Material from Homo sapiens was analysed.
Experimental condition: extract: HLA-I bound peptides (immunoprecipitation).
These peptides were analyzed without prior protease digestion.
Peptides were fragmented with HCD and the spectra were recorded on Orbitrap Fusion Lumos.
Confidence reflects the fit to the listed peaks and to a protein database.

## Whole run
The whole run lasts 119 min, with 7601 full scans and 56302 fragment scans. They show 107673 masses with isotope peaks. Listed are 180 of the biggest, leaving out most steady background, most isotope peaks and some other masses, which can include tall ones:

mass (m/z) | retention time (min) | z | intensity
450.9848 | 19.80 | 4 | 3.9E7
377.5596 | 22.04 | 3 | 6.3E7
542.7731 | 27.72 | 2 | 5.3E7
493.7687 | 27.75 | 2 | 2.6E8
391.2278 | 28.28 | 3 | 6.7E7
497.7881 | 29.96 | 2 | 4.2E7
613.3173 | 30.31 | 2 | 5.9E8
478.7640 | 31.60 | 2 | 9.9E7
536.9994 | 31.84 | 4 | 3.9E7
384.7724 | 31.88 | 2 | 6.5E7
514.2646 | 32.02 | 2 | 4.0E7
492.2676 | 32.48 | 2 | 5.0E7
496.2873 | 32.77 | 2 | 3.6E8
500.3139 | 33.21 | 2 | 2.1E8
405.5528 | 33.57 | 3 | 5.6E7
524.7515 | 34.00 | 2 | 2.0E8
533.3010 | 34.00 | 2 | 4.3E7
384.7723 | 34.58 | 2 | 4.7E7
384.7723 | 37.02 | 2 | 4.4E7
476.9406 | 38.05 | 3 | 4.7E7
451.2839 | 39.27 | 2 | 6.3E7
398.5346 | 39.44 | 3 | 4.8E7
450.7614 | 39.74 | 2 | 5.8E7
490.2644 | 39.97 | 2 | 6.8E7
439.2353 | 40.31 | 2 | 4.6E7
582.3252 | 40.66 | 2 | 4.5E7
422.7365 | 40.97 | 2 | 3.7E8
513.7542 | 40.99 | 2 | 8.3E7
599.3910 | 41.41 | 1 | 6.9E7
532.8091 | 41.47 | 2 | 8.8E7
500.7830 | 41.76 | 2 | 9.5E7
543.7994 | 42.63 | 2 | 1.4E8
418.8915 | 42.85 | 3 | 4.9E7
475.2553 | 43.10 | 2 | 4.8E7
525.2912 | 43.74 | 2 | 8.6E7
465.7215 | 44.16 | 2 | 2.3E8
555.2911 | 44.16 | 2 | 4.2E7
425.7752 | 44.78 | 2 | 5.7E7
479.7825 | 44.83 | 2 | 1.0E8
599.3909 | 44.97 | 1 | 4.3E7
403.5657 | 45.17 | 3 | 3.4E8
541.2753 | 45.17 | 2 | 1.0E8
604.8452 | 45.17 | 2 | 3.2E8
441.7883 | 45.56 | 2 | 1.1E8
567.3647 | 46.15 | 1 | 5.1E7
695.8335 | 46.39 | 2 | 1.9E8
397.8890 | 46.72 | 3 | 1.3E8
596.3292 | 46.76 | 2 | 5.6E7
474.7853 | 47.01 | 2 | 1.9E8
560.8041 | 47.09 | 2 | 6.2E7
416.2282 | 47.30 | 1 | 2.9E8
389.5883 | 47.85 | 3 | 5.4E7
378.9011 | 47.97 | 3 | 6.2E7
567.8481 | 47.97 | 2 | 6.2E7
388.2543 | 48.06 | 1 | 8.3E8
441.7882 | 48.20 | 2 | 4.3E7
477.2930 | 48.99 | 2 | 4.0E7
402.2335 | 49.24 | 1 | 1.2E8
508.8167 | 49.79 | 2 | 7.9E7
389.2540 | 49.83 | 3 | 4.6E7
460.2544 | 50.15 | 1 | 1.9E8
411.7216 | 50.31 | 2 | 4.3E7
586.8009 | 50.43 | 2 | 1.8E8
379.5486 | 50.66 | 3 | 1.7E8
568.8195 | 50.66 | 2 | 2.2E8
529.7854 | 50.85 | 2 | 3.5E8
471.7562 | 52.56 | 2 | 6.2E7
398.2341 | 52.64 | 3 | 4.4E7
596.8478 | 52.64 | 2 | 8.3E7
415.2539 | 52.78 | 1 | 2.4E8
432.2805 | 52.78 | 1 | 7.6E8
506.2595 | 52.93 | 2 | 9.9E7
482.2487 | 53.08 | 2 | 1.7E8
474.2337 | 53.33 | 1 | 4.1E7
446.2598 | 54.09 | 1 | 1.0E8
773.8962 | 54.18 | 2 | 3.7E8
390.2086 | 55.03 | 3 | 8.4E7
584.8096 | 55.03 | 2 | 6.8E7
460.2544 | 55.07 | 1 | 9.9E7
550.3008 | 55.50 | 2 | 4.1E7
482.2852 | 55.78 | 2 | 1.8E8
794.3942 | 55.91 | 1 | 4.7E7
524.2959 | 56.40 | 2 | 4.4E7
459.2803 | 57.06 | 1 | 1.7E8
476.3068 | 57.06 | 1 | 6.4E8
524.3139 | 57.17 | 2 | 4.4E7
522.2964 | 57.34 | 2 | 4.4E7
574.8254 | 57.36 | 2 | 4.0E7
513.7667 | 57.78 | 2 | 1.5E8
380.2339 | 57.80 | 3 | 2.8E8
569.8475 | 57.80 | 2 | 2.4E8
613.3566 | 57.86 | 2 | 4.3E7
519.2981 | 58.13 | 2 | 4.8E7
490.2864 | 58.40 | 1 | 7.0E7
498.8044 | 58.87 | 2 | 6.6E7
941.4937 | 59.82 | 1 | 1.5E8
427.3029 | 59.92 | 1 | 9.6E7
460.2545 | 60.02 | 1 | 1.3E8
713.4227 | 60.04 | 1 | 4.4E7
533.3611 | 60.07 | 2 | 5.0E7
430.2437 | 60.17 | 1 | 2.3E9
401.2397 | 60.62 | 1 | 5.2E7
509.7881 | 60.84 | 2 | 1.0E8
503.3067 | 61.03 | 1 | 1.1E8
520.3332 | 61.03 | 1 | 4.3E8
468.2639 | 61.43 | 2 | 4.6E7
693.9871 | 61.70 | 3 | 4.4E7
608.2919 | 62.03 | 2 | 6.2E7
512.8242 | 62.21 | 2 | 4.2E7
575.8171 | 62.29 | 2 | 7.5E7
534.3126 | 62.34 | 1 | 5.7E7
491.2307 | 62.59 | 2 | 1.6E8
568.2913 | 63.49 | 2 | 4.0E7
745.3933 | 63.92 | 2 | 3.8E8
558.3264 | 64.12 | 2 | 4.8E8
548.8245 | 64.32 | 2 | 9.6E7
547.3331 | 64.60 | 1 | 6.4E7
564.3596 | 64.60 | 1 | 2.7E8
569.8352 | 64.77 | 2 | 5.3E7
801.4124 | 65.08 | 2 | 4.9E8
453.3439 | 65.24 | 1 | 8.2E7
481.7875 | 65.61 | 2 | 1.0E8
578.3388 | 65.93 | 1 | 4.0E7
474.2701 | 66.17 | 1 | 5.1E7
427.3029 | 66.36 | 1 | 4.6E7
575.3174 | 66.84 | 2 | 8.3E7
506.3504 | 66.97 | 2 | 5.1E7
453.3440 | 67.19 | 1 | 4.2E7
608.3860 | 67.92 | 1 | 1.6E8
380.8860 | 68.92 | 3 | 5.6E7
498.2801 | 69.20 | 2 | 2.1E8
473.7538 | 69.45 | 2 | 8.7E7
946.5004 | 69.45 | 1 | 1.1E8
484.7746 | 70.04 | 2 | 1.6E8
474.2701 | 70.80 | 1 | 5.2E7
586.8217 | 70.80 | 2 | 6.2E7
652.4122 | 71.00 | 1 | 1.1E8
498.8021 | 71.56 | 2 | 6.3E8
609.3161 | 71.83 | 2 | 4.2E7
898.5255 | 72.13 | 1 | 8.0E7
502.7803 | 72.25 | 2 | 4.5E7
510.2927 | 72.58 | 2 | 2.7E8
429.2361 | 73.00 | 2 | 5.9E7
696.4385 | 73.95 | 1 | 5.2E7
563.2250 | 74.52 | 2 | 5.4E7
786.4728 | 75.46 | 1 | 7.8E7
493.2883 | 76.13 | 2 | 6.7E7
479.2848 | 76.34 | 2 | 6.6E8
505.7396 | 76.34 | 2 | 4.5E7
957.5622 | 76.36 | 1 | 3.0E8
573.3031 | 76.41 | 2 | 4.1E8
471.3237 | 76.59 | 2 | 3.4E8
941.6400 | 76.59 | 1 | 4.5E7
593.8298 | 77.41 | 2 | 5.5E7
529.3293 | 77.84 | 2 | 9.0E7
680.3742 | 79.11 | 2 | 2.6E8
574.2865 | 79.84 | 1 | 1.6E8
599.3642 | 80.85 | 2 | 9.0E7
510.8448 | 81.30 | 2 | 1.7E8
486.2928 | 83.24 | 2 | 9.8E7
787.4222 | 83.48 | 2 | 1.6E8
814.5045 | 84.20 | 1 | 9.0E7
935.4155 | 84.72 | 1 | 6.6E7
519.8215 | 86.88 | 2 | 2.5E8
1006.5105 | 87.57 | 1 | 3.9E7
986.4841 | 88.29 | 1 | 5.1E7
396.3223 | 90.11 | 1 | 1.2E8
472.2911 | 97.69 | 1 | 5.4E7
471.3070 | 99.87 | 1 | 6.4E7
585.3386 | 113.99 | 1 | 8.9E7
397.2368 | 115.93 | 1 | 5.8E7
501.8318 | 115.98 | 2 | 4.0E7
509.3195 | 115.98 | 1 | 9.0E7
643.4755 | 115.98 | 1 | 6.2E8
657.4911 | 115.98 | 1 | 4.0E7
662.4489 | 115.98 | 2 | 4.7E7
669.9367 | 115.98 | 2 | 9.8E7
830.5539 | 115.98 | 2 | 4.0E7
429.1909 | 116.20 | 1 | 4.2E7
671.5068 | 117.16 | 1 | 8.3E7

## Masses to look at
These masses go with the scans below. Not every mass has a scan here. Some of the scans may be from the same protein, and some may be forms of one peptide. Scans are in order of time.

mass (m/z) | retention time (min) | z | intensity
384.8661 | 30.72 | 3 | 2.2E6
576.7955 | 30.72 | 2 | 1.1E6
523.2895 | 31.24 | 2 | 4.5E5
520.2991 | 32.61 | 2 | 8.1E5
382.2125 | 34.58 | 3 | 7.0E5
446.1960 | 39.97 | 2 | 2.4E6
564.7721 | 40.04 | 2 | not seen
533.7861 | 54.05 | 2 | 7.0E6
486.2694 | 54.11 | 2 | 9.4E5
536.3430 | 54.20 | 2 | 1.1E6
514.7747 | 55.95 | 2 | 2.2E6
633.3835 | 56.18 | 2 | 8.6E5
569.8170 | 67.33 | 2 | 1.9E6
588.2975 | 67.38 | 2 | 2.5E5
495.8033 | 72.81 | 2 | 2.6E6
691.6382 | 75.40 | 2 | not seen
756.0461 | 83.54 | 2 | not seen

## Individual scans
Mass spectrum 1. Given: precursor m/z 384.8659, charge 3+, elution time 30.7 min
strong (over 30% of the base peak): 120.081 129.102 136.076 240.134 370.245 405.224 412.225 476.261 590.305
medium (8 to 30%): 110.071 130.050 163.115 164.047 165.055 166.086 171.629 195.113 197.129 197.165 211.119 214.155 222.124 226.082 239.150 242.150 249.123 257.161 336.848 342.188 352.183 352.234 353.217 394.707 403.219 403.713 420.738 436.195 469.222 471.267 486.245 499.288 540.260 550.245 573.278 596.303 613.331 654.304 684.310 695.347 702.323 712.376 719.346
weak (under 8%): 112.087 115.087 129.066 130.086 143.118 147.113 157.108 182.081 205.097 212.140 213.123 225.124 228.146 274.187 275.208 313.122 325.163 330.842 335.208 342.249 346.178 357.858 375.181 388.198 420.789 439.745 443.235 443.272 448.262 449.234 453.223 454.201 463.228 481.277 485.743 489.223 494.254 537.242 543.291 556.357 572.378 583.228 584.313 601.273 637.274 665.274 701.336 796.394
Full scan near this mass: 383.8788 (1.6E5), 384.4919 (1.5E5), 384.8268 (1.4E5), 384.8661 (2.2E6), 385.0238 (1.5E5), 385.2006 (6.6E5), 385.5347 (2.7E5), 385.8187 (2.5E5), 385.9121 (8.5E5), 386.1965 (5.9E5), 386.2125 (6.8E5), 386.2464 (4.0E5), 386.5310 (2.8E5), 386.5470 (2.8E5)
Peak assignments: 166.086 (y_1), 313.122 (y_2), 469.222 (y_3), 540.260 (y_4), 654.304 (y_5), 257.161 (b_2), 370.245 (b_3), 499.288 (b_4), 613.331 (b_5), 420.738 (b_7++), 494.254 (b_8++), 249.123 (y_2-CH4SO), 405.224 (y_3-CH4SO), 476.261 (y_4-CH4SO), 590.305 (y_5-CH4SO), 637.274 (y_5-NH3), 719.346 (y_6-CH4SO), 239.150 (b_2-H2O), 240.134 (b_2-NH3), 120.081 (b_2-H2O++), 352.234 (b_3-H2O), 353.217 (b_3-NH3), 481.277 (b_4-H2O), 596.303 (b_5-NH3), 412.225 (b_7-NH3++), 485.743 (b_8-NH3++), 342.249 (a_3), 342.188 (internal NAR), 375.181 (internal ARM(+15.99)), 489.223 (internal NARM(+15.99)), 112.087 (imm(R-NH3))
Ranked matches:
#1 KQIENARM(+15.99)F (prob. 0.99)

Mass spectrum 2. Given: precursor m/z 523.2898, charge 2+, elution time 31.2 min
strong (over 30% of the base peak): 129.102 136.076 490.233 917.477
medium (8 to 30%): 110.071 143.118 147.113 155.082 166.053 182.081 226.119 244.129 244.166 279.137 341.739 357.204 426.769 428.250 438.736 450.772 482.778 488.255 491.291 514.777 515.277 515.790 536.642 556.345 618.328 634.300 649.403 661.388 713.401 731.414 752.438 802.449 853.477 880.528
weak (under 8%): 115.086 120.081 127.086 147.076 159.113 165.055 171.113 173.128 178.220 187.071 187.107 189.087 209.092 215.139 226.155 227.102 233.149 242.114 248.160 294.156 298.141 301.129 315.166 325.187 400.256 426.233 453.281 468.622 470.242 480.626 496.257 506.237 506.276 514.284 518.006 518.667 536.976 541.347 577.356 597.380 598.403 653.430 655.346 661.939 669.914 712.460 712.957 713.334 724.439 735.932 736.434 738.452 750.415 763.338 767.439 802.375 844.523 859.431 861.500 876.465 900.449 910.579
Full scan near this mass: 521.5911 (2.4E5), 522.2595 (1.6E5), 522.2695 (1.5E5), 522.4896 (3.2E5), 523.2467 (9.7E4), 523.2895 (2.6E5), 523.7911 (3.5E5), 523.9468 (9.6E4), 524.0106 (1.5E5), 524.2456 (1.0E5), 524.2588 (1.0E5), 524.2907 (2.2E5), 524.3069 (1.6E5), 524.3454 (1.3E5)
Peak assignments: 166.053 (y_1), 279.137 (y_2), 490.233 (y_4), 618.328 (y_5), 731.414 (y_6), 802.449 (y_7), 917.477 (y_8), 244.129 (b_2), 315.166 (b_3), 428.250 (b_4), 556.345 (b_5), 767.439 (b_7), 880.528 (b_8), 215.139 (y_2-CH4SO), 426.233 (y_4-CH4SO), 738.452 (y_7-CH4SO), 853.477 (y_8-CH4SO), 900.449 (y_8-NH3), 226.119 (b_2-H2O), 227.102 (b_2-NH3), 298.141 (b_3-NH3), 750.415 (b_7-NH3), 400.256 (a_4), 491.291 (parent-CH4SO++), 514.284 (parent-H2O++), 514.777 (parent-NH3++), 325.187 (internal PNL), 453.281 (internal IKPN), 515.277 (parent-NH3++ isotope)
Ranked matches:
#1 KDAIKPNLM(+15.99) (prob. 0.99)

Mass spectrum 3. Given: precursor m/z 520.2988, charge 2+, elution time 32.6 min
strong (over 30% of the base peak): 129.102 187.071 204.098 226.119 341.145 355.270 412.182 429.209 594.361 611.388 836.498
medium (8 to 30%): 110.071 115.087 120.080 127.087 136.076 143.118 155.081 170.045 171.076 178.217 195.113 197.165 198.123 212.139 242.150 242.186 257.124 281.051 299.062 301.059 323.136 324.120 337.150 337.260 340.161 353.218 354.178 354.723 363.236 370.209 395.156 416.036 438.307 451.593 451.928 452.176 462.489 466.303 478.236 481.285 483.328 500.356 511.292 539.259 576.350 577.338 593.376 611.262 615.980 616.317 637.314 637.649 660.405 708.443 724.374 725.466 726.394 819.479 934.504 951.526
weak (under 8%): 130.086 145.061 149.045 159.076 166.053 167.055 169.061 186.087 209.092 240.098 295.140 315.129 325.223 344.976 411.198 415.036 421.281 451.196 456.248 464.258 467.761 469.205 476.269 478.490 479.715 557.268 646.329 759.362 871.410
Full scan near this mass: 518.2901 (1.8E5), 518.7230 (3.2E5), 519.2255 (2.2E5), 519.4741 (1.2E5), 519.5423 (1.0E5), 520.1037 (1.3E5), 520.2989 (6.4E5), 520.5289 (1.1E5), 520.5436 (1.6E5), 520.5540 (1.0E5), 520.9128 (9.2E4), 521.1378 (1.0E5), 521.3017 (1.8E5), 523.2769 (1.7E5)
Peak assignments: 204.098 (y_2), 429.209 (y_4), 557.268 (y_5), 242.186 (b_2), 355.270 (b_3), 483.328 (b_4), 611.388 (b_5), 708.443 (b_6), 354.723 (b_6++), 836.498 (b_7), 186.087 (y_2-H2O), 187.071 (y_2-NH3), 315.129 (y_3-NH3), 411.198 (y_4-H2O), 412.182 (y_4-NH3), 337.260 (b_3-H2O), 466.303 (b_4-NH3), 593.376 (b_5-H2O), 594.361 (b_5-NH3), 819.479 (b_7-NH3), 511.292 (parent-H2O++), 340.161 (internal PQN), 354.178 (internal QQP), 370.209 (internal IQQ)
Ranked matches:
#1 KLIQQPQNA (prob. 0.99)

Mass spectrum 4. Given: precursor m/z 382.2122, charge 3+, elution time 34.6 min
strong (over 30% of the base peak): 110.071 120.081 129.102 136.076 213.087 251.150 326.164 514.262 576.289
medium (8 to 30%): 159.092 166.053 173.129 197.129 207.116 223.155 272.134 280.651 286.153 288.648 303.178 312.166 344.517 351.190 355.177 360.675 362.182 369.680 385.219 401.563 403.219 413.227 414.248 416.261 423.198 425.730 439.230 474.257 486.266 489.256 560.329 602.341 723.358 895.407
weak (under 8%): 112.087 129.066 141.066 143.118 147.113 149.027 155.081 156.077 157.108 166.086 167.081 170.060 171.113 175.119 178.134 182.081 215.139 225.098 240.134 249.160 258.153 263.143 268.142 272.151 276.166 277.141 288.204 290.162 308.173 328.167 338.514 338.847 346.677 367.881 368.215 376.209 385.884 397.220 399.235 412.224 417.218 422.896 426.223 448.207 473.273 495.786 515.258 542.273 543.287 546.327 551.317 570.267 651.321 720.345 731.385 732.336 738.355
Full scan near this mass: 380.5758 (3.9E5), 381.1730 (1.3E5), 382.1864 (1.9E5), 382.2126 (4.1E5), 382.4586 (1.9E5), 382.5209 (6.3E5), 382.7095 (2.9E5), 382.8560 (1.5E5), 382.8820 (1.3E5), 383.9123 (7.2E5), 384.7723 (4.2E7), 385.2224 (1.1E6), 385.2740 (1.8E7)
Peak assignments: 288.204 (y_2), 416.261 (y_3), 602.341 (y_4), 731.385 (y_5), 286.153 (b_2), 414.248 (b_3), 543.287 (b_4), 272.151 (b_4++), 399.235 (y_3-NH3), 268.142 (b_2-H2O), 397.220 (b_3-NH3), 263.143 (b_4-H2O++), 258.153 (a_2), 376.209 (parent-H2O+++), 112.087 (imm(R-NH3)), 159.092 (imm(W))
Ranked matches:
#1 REKEWQRL (prob. 0.90)

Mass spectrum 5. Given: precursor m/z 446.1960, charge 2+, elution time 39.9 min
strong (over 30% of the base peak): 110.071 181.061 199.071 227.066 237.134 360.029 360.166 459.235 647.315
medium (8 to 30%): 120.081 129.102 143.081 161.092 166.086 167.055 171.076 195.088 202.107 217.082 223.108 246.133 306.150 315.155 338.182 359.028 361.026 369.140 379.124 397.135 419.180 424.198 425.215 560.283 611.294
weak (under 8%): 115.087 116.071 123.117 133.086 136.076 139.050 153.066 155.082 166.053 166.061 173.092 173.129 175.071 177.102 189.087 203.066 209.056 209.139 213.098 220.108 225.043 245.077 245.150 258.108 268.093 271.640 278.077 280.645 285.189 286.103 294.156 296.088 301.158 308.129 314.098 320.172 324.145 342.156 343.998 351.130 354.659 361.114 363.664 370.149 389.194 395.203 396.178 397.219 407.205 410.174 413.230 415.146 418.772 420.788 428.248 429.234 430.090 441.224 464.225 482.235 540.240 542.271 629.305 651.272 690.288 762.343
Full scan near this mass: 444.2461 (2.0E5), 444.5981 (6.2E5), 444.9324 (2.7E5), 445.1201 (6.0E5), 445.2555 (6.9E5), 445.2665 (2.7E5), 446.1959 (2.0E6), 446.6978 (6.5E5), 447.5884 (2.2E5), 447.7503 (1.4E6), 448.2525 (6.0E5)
Peak assignments: 166.086 (y_1), 223.108 (y_2), 360.166 (y_3), 459.235 (y_4), 560.283 (y_5), 280.645 (y_5++), 647.315 (y_6), 762.343 (y_7), 245.077 (b_2), 342.156 (y_3-H2O), 441.224 (y_4-H2O), 542.271 (y_5-H2O), 271.640 (y_5-H2O++), 629.305 (y_6-H2O), 315.155 (y_6-H2O++), 227.066 (b_2-H2O), 314.098 (b_3-H2O), 415.146 (b_4-H2O), 651.272 (b_6-H2O), 217.082 (a_2), 294.156 (internal VHG), 320.172 (internal TVH-H2O), 338.182 (internal TVH), 395.203 (internal TVHG), 425.215 (internal STVH), 110.071 (imm(H)), 120.081 (imm(F))
Ranked matches:
#1 EDSTVHGF (prob. 0.99)

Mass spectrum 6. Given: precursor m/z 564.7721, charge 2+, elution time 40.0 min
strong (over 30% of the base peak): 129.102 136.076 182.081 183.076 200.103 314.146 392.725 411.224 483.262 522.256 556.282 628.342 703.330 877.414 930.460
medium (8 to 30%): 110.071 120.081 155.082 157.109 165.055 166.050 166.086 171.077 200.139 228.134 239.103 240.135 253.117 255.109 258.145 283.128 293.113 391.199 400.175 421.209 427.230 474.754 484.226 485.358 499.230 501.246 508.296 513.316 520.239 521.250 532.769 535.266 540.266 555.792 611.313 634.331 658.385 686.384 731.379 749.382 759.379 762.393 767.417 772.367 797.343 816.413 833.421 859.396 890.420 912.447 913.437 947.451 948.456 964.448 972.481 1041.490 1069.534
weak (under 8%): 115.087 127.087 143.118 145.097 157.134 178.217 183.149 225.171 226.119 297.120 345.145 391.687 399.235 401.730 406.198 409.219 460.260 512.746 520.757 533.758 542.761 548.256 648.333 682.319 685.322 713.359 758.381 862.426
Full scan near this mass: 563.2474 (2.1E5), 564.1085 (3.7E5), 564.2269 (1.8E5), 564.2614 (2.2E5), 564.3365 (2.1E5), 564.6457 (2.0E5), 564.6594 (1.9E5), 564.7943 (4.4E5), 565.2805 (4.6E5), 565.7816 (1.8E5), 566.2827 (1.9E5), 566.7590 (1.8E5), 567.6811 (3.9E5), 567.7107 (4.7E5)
Peak assignments: none made
Ranked matches: unidentified
A peptide near this m/z would explain some peaks: RISGVDRYY, charge 2, m/z 564.79; its peaks: 182.081 (y_1), 345.145 (y_2), 501.246 (y_3), 513.316 (b_5), 628.342 (b_6), 772.367 (y_6), 859.396 (y_7), 972.481 (y_8)

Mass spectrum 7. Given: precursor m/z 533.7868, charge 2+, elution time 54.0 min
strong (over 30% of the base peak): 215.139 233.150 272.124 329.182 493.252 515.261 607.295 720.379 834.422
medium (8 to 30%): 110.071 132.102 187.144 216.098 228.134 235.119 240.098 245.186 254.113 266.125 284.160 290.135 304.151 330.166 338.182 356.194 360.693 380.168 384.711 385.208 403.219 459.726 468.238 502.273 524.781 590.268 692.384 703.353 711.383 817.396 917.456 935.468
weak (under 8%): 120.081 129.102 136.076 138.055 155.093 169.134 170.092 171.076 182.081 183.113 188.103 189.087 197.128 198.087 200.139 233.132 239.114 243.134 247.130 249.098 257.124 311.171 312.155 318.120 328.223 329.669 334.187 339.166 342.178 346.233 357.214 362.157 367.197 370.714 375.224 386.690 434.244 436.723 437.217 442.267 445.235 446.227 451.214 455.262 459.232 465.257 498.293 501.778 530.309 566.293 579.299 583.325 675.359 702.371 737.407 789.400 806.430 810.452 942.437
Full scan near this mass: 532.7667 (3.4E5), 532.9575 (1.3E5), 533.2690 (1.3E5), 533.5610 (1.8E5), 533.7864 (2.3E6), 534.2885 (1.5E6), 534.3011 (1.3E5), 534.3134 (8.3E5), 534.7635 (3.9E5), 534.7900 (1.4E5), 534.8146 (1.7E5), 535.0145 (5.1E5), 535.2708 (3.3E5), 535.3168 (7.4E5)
Peak assignments: 132.102 (y_1), 233.150 (y_2), 266.125 (b_2), 380.168 (b_3), 493.252 (b_4), 247.130 (b_4++), 607.295 (b_5), 304.151 (b_5++), 720.379 (b_6), 360.693 (b_6++), 834.422 (b_7), 935.468 (b_8), 468.238 (b_8++), 215.139 (y_2-H2O), 329.182 (y_3-H2O), 330.166 (y_3-NH3), 442.267 (y_4-H2O), 249.098 (b_2-NH3), 362.157 (b_3-H2O), 590.268 (b_5-NH3), 702.371 (b_6-H2O), 703.353 (b_6-NH3), 817.396 (b_7-NH3), 917.456 (b_8-H2O), 459.232 (b_8-H2O++), 459.726 (b_8-NH3++), 465.257 (a_4), 579.299 (a_5), 692.384 (a_6), 806.430 (a_7), 524.781 (parent-H2O++), 188.103 (internal NT-CO), 198.087 (internal NT-H2O), 200.139 (internal NL-CO), 216.098 (internal NT), 228.134 (internal NL), 342.178 (internal NLN), 356.194 (internal QNL), 455.262 (internal NLNL), 110.071 (imm(H))
Ranked matches:
#1 HQNLNLNTL (prob. 0.99)

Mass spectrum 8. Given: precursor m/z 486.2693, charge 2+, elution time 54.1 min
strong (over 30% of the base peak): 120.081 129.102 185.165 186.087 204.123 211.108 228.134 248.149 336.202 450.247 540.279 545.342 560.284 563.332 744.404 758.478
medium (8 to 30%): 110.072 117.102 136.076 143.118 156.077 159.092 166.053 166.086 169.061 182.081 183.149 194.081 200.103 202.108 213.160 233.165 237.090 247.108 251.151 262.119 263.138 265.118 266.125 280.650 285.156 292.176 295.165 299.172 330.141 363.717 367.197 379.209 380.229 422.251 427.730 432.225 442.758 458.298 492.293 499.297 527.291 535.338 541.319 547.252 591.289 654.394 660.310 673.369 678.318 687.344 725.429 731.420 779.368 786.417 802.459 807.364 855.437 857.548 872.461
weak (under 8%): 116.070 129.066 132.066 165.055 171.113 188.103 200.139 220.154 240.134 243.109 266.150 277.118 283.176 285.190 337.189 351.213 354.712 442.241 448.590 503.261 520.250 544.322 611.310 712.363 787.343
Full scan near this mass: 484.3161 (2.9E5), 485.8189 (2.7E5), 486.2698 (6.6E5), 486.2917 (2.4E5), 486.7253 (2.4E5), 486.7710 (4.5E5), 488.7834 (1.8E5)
Peak assignments: 182.081 (y_1), 295.165 (y_2), 432.225 (y_3), 503.261 (y_4), 560.284 (y_5), 673.369 (y_6), 337.189 (y_6++), 744.404 (y_7), 872.461 (y_8), 228.134 (b_2), 299.172 (b_3), 855.437 (y_8-NH3), 211.108 (b_2-NH3), 200.139 (a_2), 266.125 (internal GAH), 379.209 (internal LGAH), 110.072 (imm(H)), 136.076 (imm(Y))
Ranked matches:
#1 VQALGAHLY (prob. 0.99)
Probable co-eluting peptide: GERALKAWSVARL, charge 3, m/z 486.28; its peaks: 527.291 (b_5), 545.342 (y_5), 731.420 (y_6), 802.459 (y_7)

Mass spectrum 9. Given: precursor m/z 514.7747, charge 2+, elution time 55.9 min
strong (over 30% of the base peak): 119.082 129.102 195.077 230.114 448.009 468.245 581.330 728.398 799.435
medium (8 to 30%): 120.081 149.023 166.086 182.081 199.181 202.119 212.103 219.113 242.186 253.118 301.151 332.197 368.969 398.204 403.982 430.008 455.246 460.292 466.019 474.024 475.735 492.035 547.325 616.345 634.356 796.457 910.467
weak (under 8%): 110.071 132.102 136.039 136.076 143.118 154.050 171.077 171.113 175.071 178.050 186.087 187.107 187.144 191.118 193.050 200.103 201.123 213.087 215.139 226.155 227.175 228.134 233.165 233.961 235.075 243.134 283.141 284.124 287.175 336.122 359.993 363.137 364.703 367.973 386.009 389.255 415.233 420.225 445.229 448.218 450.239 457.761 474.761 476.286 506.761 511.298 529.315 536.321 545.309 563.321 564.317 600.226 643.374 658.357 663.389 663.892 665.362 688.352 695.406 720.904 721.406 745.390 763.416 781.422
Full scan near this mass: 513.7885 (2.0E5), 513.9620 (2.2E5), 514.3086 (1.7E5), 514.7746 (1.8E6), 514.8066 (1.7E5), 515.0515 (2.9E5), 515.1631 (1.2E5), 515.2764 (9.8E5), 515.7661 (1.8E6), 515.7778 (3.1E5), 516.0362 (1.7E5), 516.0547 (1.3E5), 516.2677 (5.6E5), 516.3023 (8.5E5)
Peak assignments: 166.086 (y_1), 253.118 (y_2), 468.245 (y_4), 581.330 (y_5), 728.398 (y_6), 364.703 (y_6++), 799.435 (y_7), 230.114 (b_2), 301.151 (b_3), 448.218 (b_4), 450.239 (y_4-H2O), 563.321 (y_5-H2O), 781.422 (y_7-H2O), 910.467 (y_8-NH3), 455.246 (y_8-H2O++), 212.103 (b_2-H2O), 213.087 (b_2-NH3), 283.141 (b_3-H2O), 284.124 (b_3-NH3), 202.119 (a_2), 420.225 (a_4), 175.071 (internal SS), 191.118 (internal AF-CO), 200.103 (internal QA), 219.113 (internal AF), 242.186 (internal IK), 332.197 (internal AFI), 389.255 (internal FIK), 460.292 (internal AFIK), 476.286 (internal FIKS), 120.081 (imm(F))
Ranked matches:
#1 TQAFIKSSF (prob. 0.99)
Probable co-eluting peptide: SM(+15.99)TLAIHEI, charge 2, m/z 515.77; its peaks: 132.102 (y_1), 235.075 (b_2), 336.122 (b_3), 398.204 (y_3), 695.406 (y_6), 796.457 (y_7)

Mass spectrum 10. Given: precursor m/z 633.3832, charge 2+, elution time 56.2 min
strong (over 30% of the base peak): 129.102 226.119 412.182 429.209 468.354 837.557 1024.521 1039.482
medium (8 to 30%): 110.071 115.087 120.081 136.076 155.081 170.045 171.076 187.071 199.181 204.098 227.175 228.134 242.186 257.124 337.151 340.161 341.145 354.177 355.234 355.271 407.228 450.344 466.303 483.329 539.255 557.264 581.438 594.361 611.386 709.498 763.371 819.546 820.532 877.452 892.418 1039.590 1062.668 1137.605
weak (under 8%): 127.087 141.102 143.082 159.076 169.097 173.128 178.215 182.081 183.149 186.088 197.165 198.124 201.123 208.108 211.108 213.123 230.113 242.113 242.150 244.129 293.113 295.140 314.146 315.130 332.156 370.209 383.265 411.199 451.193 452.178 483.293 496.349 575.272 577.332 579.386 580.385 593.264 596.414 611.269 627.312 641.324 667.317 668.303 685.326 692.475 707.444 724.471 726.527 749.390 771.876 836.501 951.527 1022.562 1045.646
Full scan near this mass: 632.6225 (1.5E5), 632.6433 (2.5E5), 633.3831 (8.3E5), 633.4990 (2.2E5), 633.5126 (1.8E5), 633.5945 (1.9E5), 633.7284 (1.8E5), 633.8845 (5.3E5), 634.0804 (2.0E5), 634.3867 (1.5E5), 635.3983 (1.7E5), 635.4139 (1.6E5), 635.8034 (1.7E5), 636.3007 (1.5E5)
Against scan 3, this peptide measures about 226.17 Da heavier. Shared peaks include scan 3's y_2, y_4 and y_5. Moved by the same mass: that scan's b_2 to 468.354 (b_4 here), b_3 to 581.438 (b_5 here), b_4 to 709.498 (b_6 here), b_5 to 837.557 (b_7 here), b_7 to 1062.668 (b_9 here).
Peak assignments: 204.098 (y_2), 332.156 (y_3), 429.209 (y_4), 557.264 (y_5), 685.326 (y_6), 1039.590 (y_9), 227.175 (b_2), 355.271 (b_3), 468.354 (b_4), 581.438 (b_5), 709.498 (b_6), 837.557 (b_7), 1062.668 (b_9), 186.088 (y_2-H2O), 187.071 (y_2-NH3), 314.146 (y_3-H2O), 315.130 (y_3-NH3), 411.199 (y_4-H2O), 412.182 (y_4-NH3), 668.303 (y_6-NH3), 1022.562 (y_9-NH3), 450.344 (b_4-H2O), 692.475 (b_6-NH3), 819.546 (b_7-H2O), 820.532 (b_7-NH3), 1045.646 (b_9-NH3), 199.181 (a_2), 340.161 (internal PQN), 354.177 (internal QQP), 355.234 (internal LIQ), 370.209 (internal IQQ), 483.293 (internal LIQQ), 483.329 (internal KLIQ)
Ranked matches:
#1 LLKLIQQPQNA (prob. 0.99)

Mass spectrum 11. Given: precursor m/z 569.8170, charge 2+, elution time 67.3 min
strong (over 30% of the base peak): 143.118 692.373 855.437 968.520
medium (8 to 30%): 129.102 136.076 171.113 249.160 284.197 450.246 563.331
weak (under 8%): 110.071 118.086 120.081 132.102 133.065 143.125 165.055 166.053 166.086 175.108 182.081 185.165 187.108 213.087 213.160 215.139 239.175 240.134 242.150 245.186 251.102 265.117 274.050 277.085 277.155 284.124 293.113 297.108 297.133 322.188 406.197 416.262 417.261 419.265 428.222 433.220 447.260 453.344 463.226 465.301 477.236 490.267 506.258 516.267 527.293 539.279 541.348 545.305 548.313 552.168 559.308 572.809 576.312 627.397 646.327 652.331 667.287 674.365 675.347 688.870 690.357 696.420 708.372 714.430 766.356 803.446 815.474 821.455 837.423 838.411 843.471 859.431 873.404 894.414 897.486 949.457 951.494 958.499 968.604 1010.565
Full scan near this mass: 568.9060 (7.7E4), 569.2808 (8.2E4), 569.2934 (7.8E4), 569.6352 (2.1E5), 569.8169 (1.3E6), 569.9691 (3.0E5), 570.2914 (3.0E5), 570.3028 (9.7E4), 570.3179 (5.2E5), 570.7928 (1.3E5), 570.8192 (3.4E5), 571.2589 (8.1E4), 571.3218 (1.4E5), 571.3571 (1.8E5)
Peak assignments: 166.086 (y_1), 322.188 (y_2), 450.246 (y_3), 563.331 (y_4), 692.373 (y_5), 855.437 (y_6), 428.222 (y_6++), 968.520 (y_7), 171.113 (b_2), 284.197 (b_3), 447.260 (b_4), 433.220 (y_3-NH3), 674.365 (y_5-H2O), 675.347 (y_5-NH3), 837.423 (y_6-H2O), 838.411 (y_6-NH3), 951.494 (y_7-NH3), 143.118 (a_2), 419.265 (a_4), 185.165 (internal VI-CO), 213.160 (internal VI), 242.150 (internal IQ), 249.160 (internal IY-CO), 265.117 (internal YE-CO), 277.155 (internal IY), 293.113 (internal YE), 406.197 (internal IYE), 527.293 (internal EIQR), 120.081 (imm(F)), 136.076 (imm(Y))
Ranked matches:
#1 AVIYEIQRF (prob. 0.99)

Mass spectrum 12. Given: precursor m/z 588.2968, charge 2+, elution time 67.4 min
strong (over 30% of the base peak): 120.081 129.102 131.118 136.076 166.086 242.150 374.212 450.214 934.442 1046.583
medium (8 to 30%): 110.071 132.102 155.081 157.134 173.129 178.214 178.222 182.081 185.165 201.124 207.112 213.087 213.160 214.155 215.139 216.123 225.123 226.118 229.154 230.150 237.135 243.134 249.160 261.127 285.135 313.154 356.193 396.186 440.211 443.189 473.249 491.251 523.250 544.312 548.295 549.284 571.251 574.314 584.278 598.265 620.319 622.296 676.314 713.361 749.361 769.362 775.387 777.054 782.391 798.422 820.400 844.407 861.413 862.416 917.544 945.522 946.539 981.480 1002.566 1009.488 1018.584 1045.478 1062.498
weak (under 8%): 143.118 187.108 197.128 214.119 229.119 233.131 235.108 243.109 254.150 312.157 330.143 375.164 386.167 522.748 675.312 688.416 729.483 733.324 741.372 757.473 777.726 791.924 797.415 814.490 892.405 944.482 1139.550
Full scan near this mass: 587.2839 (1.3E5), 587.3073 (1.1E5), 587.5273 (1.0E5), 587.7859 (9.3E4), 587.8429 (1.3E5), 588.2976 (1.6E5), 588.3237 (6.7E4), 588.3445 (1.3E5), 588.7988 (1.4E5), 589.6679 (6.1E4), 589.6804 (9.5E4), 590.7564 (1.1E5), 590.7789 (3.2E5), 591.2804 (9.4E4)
Peak assignments: 166.086 (y_1), 313.154 (y_2), 450.214 (y_3), 549.284 (y_4), 620.319 (y_5), 749.361 (y_6), 820.400 (y_7), 934.442 (y_8), 1062.498 (y_9), 242.150 (b_2), 356.193 (b_3), 1045.478 (y_9-NH3), 522.748 (y_9-H2O++), 225.123 (b_2-NH3), 214.155 (a_2), 386.167 (internal NAEA), 443.189 (internal QNAE), 110.071 (imm(H)), 120.081 (imm(F))
Ranked matches:
#1 IQNAEAVHFF (prob. 0.99)

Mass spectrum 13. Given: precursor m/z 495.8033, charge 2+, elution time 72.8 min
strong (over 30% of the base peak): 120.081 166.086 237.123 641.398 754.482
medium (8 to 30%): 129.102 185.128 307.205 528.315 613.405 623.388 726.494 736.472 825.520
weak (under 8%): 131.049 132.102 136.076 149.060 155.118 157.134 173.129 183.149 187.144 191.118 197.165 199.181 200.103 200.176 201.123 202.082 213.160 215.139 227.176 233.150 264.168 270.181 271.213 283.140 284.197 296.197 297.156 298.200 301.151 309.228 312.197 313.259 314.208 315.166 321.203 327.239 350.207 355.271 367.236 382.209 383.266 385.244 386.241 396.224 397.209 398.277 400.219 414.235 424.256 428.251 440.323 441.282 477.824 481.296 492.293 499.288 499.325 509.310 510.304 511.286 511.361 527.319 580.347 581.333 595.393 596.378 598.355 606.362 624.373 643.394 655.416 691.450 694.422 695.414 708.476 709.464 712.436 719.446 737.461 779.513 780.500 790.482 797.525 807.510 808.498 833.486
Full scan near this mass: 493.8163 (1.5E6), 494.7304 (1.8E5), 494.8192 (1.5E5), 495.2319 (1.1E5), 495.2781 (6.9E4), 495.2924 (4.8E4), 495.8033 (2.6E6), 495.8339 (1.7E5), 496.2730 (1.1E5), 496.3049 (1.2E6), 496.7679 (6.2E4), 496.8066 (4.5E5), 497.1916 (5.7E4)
Peak assignments: 166.086 (y_1), 237.123 (y_2), 350.207 (y_3), 327.239 (b_3), 441.282 (b_4), 528.315 (b_5), 641.398 (b_6), 321.203 (b_6++), 754.482 (b_7), 825.520 (b_8), 309.228 (b_3-H2O), 424.256 (b_4-NH3), 510.304 (b_5-H2O), 511.286 (b_5-NH3), 623.388 (b_6-H2O), 624.373 (b_6-NH3), 312.197 (b_6-H2O++), 736.472 (b_7-H2O), 737.461 (b_7-NH3), 807.510 (b_8-H2O), 808.498 (b_8-NH3), 200.176 (a_2), 613.405 (a_6), 797.525 (a_8), 157.134 (internal LA-CO), 173.129 (internal SI-CO), 185.128 (internal LA), 199.181 (internal IL-CO), 201.123 (internal SI), 202.082 (internal NS), 227.176 (internal IL), 283.140 (internal VNS-H2O), 296.197 (internal SIL-H2O), 297.156 (internal NSI-H2O), 301.151 (internal VNS), 314.208 (internal SIL), 315.166 (internal NSI), 385.244 (internal SILA), 400.219 (internal VVNS), 414.235 (internal VNSI), 428.251 (internal NSIL), 120.081 (imm(F))
Ranked matches:
#1 KVVNSILAF (prob. 0.99)

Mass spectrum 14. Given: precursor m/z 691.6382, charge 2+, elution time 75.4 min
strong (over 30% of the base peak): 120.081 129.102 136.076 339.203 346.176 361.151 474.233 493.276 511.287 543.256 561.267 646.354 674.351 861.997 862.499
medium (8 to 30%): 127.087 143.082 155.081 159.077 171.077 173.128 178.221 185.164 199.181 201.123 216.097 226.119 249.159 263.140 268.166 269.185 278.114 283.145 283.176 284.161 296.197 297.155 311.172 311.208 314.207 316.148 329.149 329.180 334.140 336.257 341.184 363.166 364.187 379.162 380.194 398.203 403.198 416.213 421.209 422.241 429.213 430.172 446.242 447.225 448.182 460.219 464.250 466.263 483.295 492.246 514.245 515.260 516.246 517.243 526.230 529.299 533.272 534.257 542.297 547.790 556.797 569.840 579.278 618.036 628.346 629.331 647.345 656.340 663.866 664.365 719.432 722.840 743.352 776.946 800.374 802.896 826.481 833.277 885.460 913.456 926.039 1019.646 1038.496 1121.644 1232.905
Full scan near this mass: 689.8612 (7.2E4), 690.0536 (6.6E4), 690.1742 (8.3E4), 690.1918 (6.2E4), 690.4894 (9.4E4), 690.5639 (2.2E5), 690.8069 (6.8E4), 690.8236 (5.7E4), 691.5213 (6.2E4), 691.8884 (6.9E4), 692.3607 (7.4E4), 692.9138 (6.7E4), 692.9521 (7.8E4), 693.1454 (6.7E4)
Peak assignments: none made
Ranked matches: unknown

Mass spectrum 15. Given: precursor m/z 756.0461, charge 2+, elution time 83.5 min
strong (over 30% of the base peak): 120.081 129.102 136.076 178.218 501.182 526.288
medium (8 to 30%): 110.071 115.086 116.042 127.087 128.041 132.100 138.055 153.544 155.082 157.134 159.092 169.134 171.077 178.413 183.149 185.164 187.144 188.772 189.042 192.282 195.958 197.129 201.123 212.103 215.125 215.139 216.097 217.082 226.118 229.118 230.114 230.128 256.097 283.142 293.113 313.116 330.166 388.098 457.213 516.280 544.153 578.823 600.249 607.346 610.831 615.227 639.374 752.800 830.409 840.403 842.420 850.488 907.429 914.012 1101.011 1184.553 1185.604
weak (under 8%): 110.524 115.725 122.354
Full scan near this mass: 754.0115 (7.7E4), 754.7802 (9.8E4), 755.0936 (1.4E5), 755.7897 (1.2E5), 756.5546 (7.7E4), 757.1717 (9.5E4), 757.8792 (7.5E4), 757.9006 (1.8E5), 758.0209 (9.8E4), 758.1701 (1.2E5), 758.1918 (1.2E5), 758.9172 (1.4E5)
Peak assignments: none made
Ranked matches: none found

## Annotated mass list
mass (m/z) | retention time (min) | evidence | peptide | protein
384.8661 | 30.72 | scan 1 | KQIENARM(+15.99)F | MTHFD1
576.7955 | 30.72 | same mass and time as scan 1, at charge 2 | KQIENARM(+15.99)F | MTHFD1
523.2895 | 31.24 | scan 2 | KDAIKPNLM(+15.99) | MTHFD1 (or a close relative)
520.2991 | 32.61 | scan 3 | KLIQQPQNA | ABAT
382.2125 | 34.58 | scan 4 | REKEWQRL | ACY1
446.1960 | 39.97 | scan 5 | EDSTVHGF | MTHFD1
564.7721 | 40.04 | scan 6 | unknown | -
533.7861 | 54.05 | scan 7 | HQNLNLNTL | CYP2B6
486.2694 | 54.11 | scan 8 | VQALGAHLY | MTHFD1
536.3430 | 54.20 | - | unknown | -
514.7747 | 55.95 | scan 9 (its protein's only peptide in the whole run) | TQAFIKSSF | CLEC4F (rests on one peptide)
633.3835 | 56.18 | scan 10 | LLKLIQQPQNA | ABAT
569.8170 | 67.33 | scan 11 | AVIYEIQRF | CYP2B6
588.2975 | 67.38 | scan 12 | IQNAEAVHFF | ABAT
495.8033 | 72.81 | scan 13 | KVVNSILAF | ACY1
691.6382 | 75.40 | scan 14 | unknown | -
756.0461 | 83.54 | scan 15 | unknown | -

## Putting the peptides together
- Scans 1, 2, 5 and 8: 4 peptides of C-1-tetrahydrofolate synthase, cytoplasmic (MTHFD1, P11586). These scans cover residues 90-97, 394-402, 616-624 and 740-748 of its 935 residues. 1 of the peptides could also come from a close relative.
- Scans 3, 10 and 12: 3 peptides of 4-aminobutyrate aminotransferase, mitochondrial (ABAT, P80404). These scans cover residues 65-74 and 112-122 of its 500 residues.
- Scans 4 and 13: 2 peptides of Aminoacylase-1 (ACY1, Q03154). These scans cover residues 221-237 of its 408 residues.
- Scans 7 and 11: 2 peptides of Cytochrome P450 2B6 (CYP2B6, P20813). These scans cover residues 285-293 and 351-359 of its 491 residues.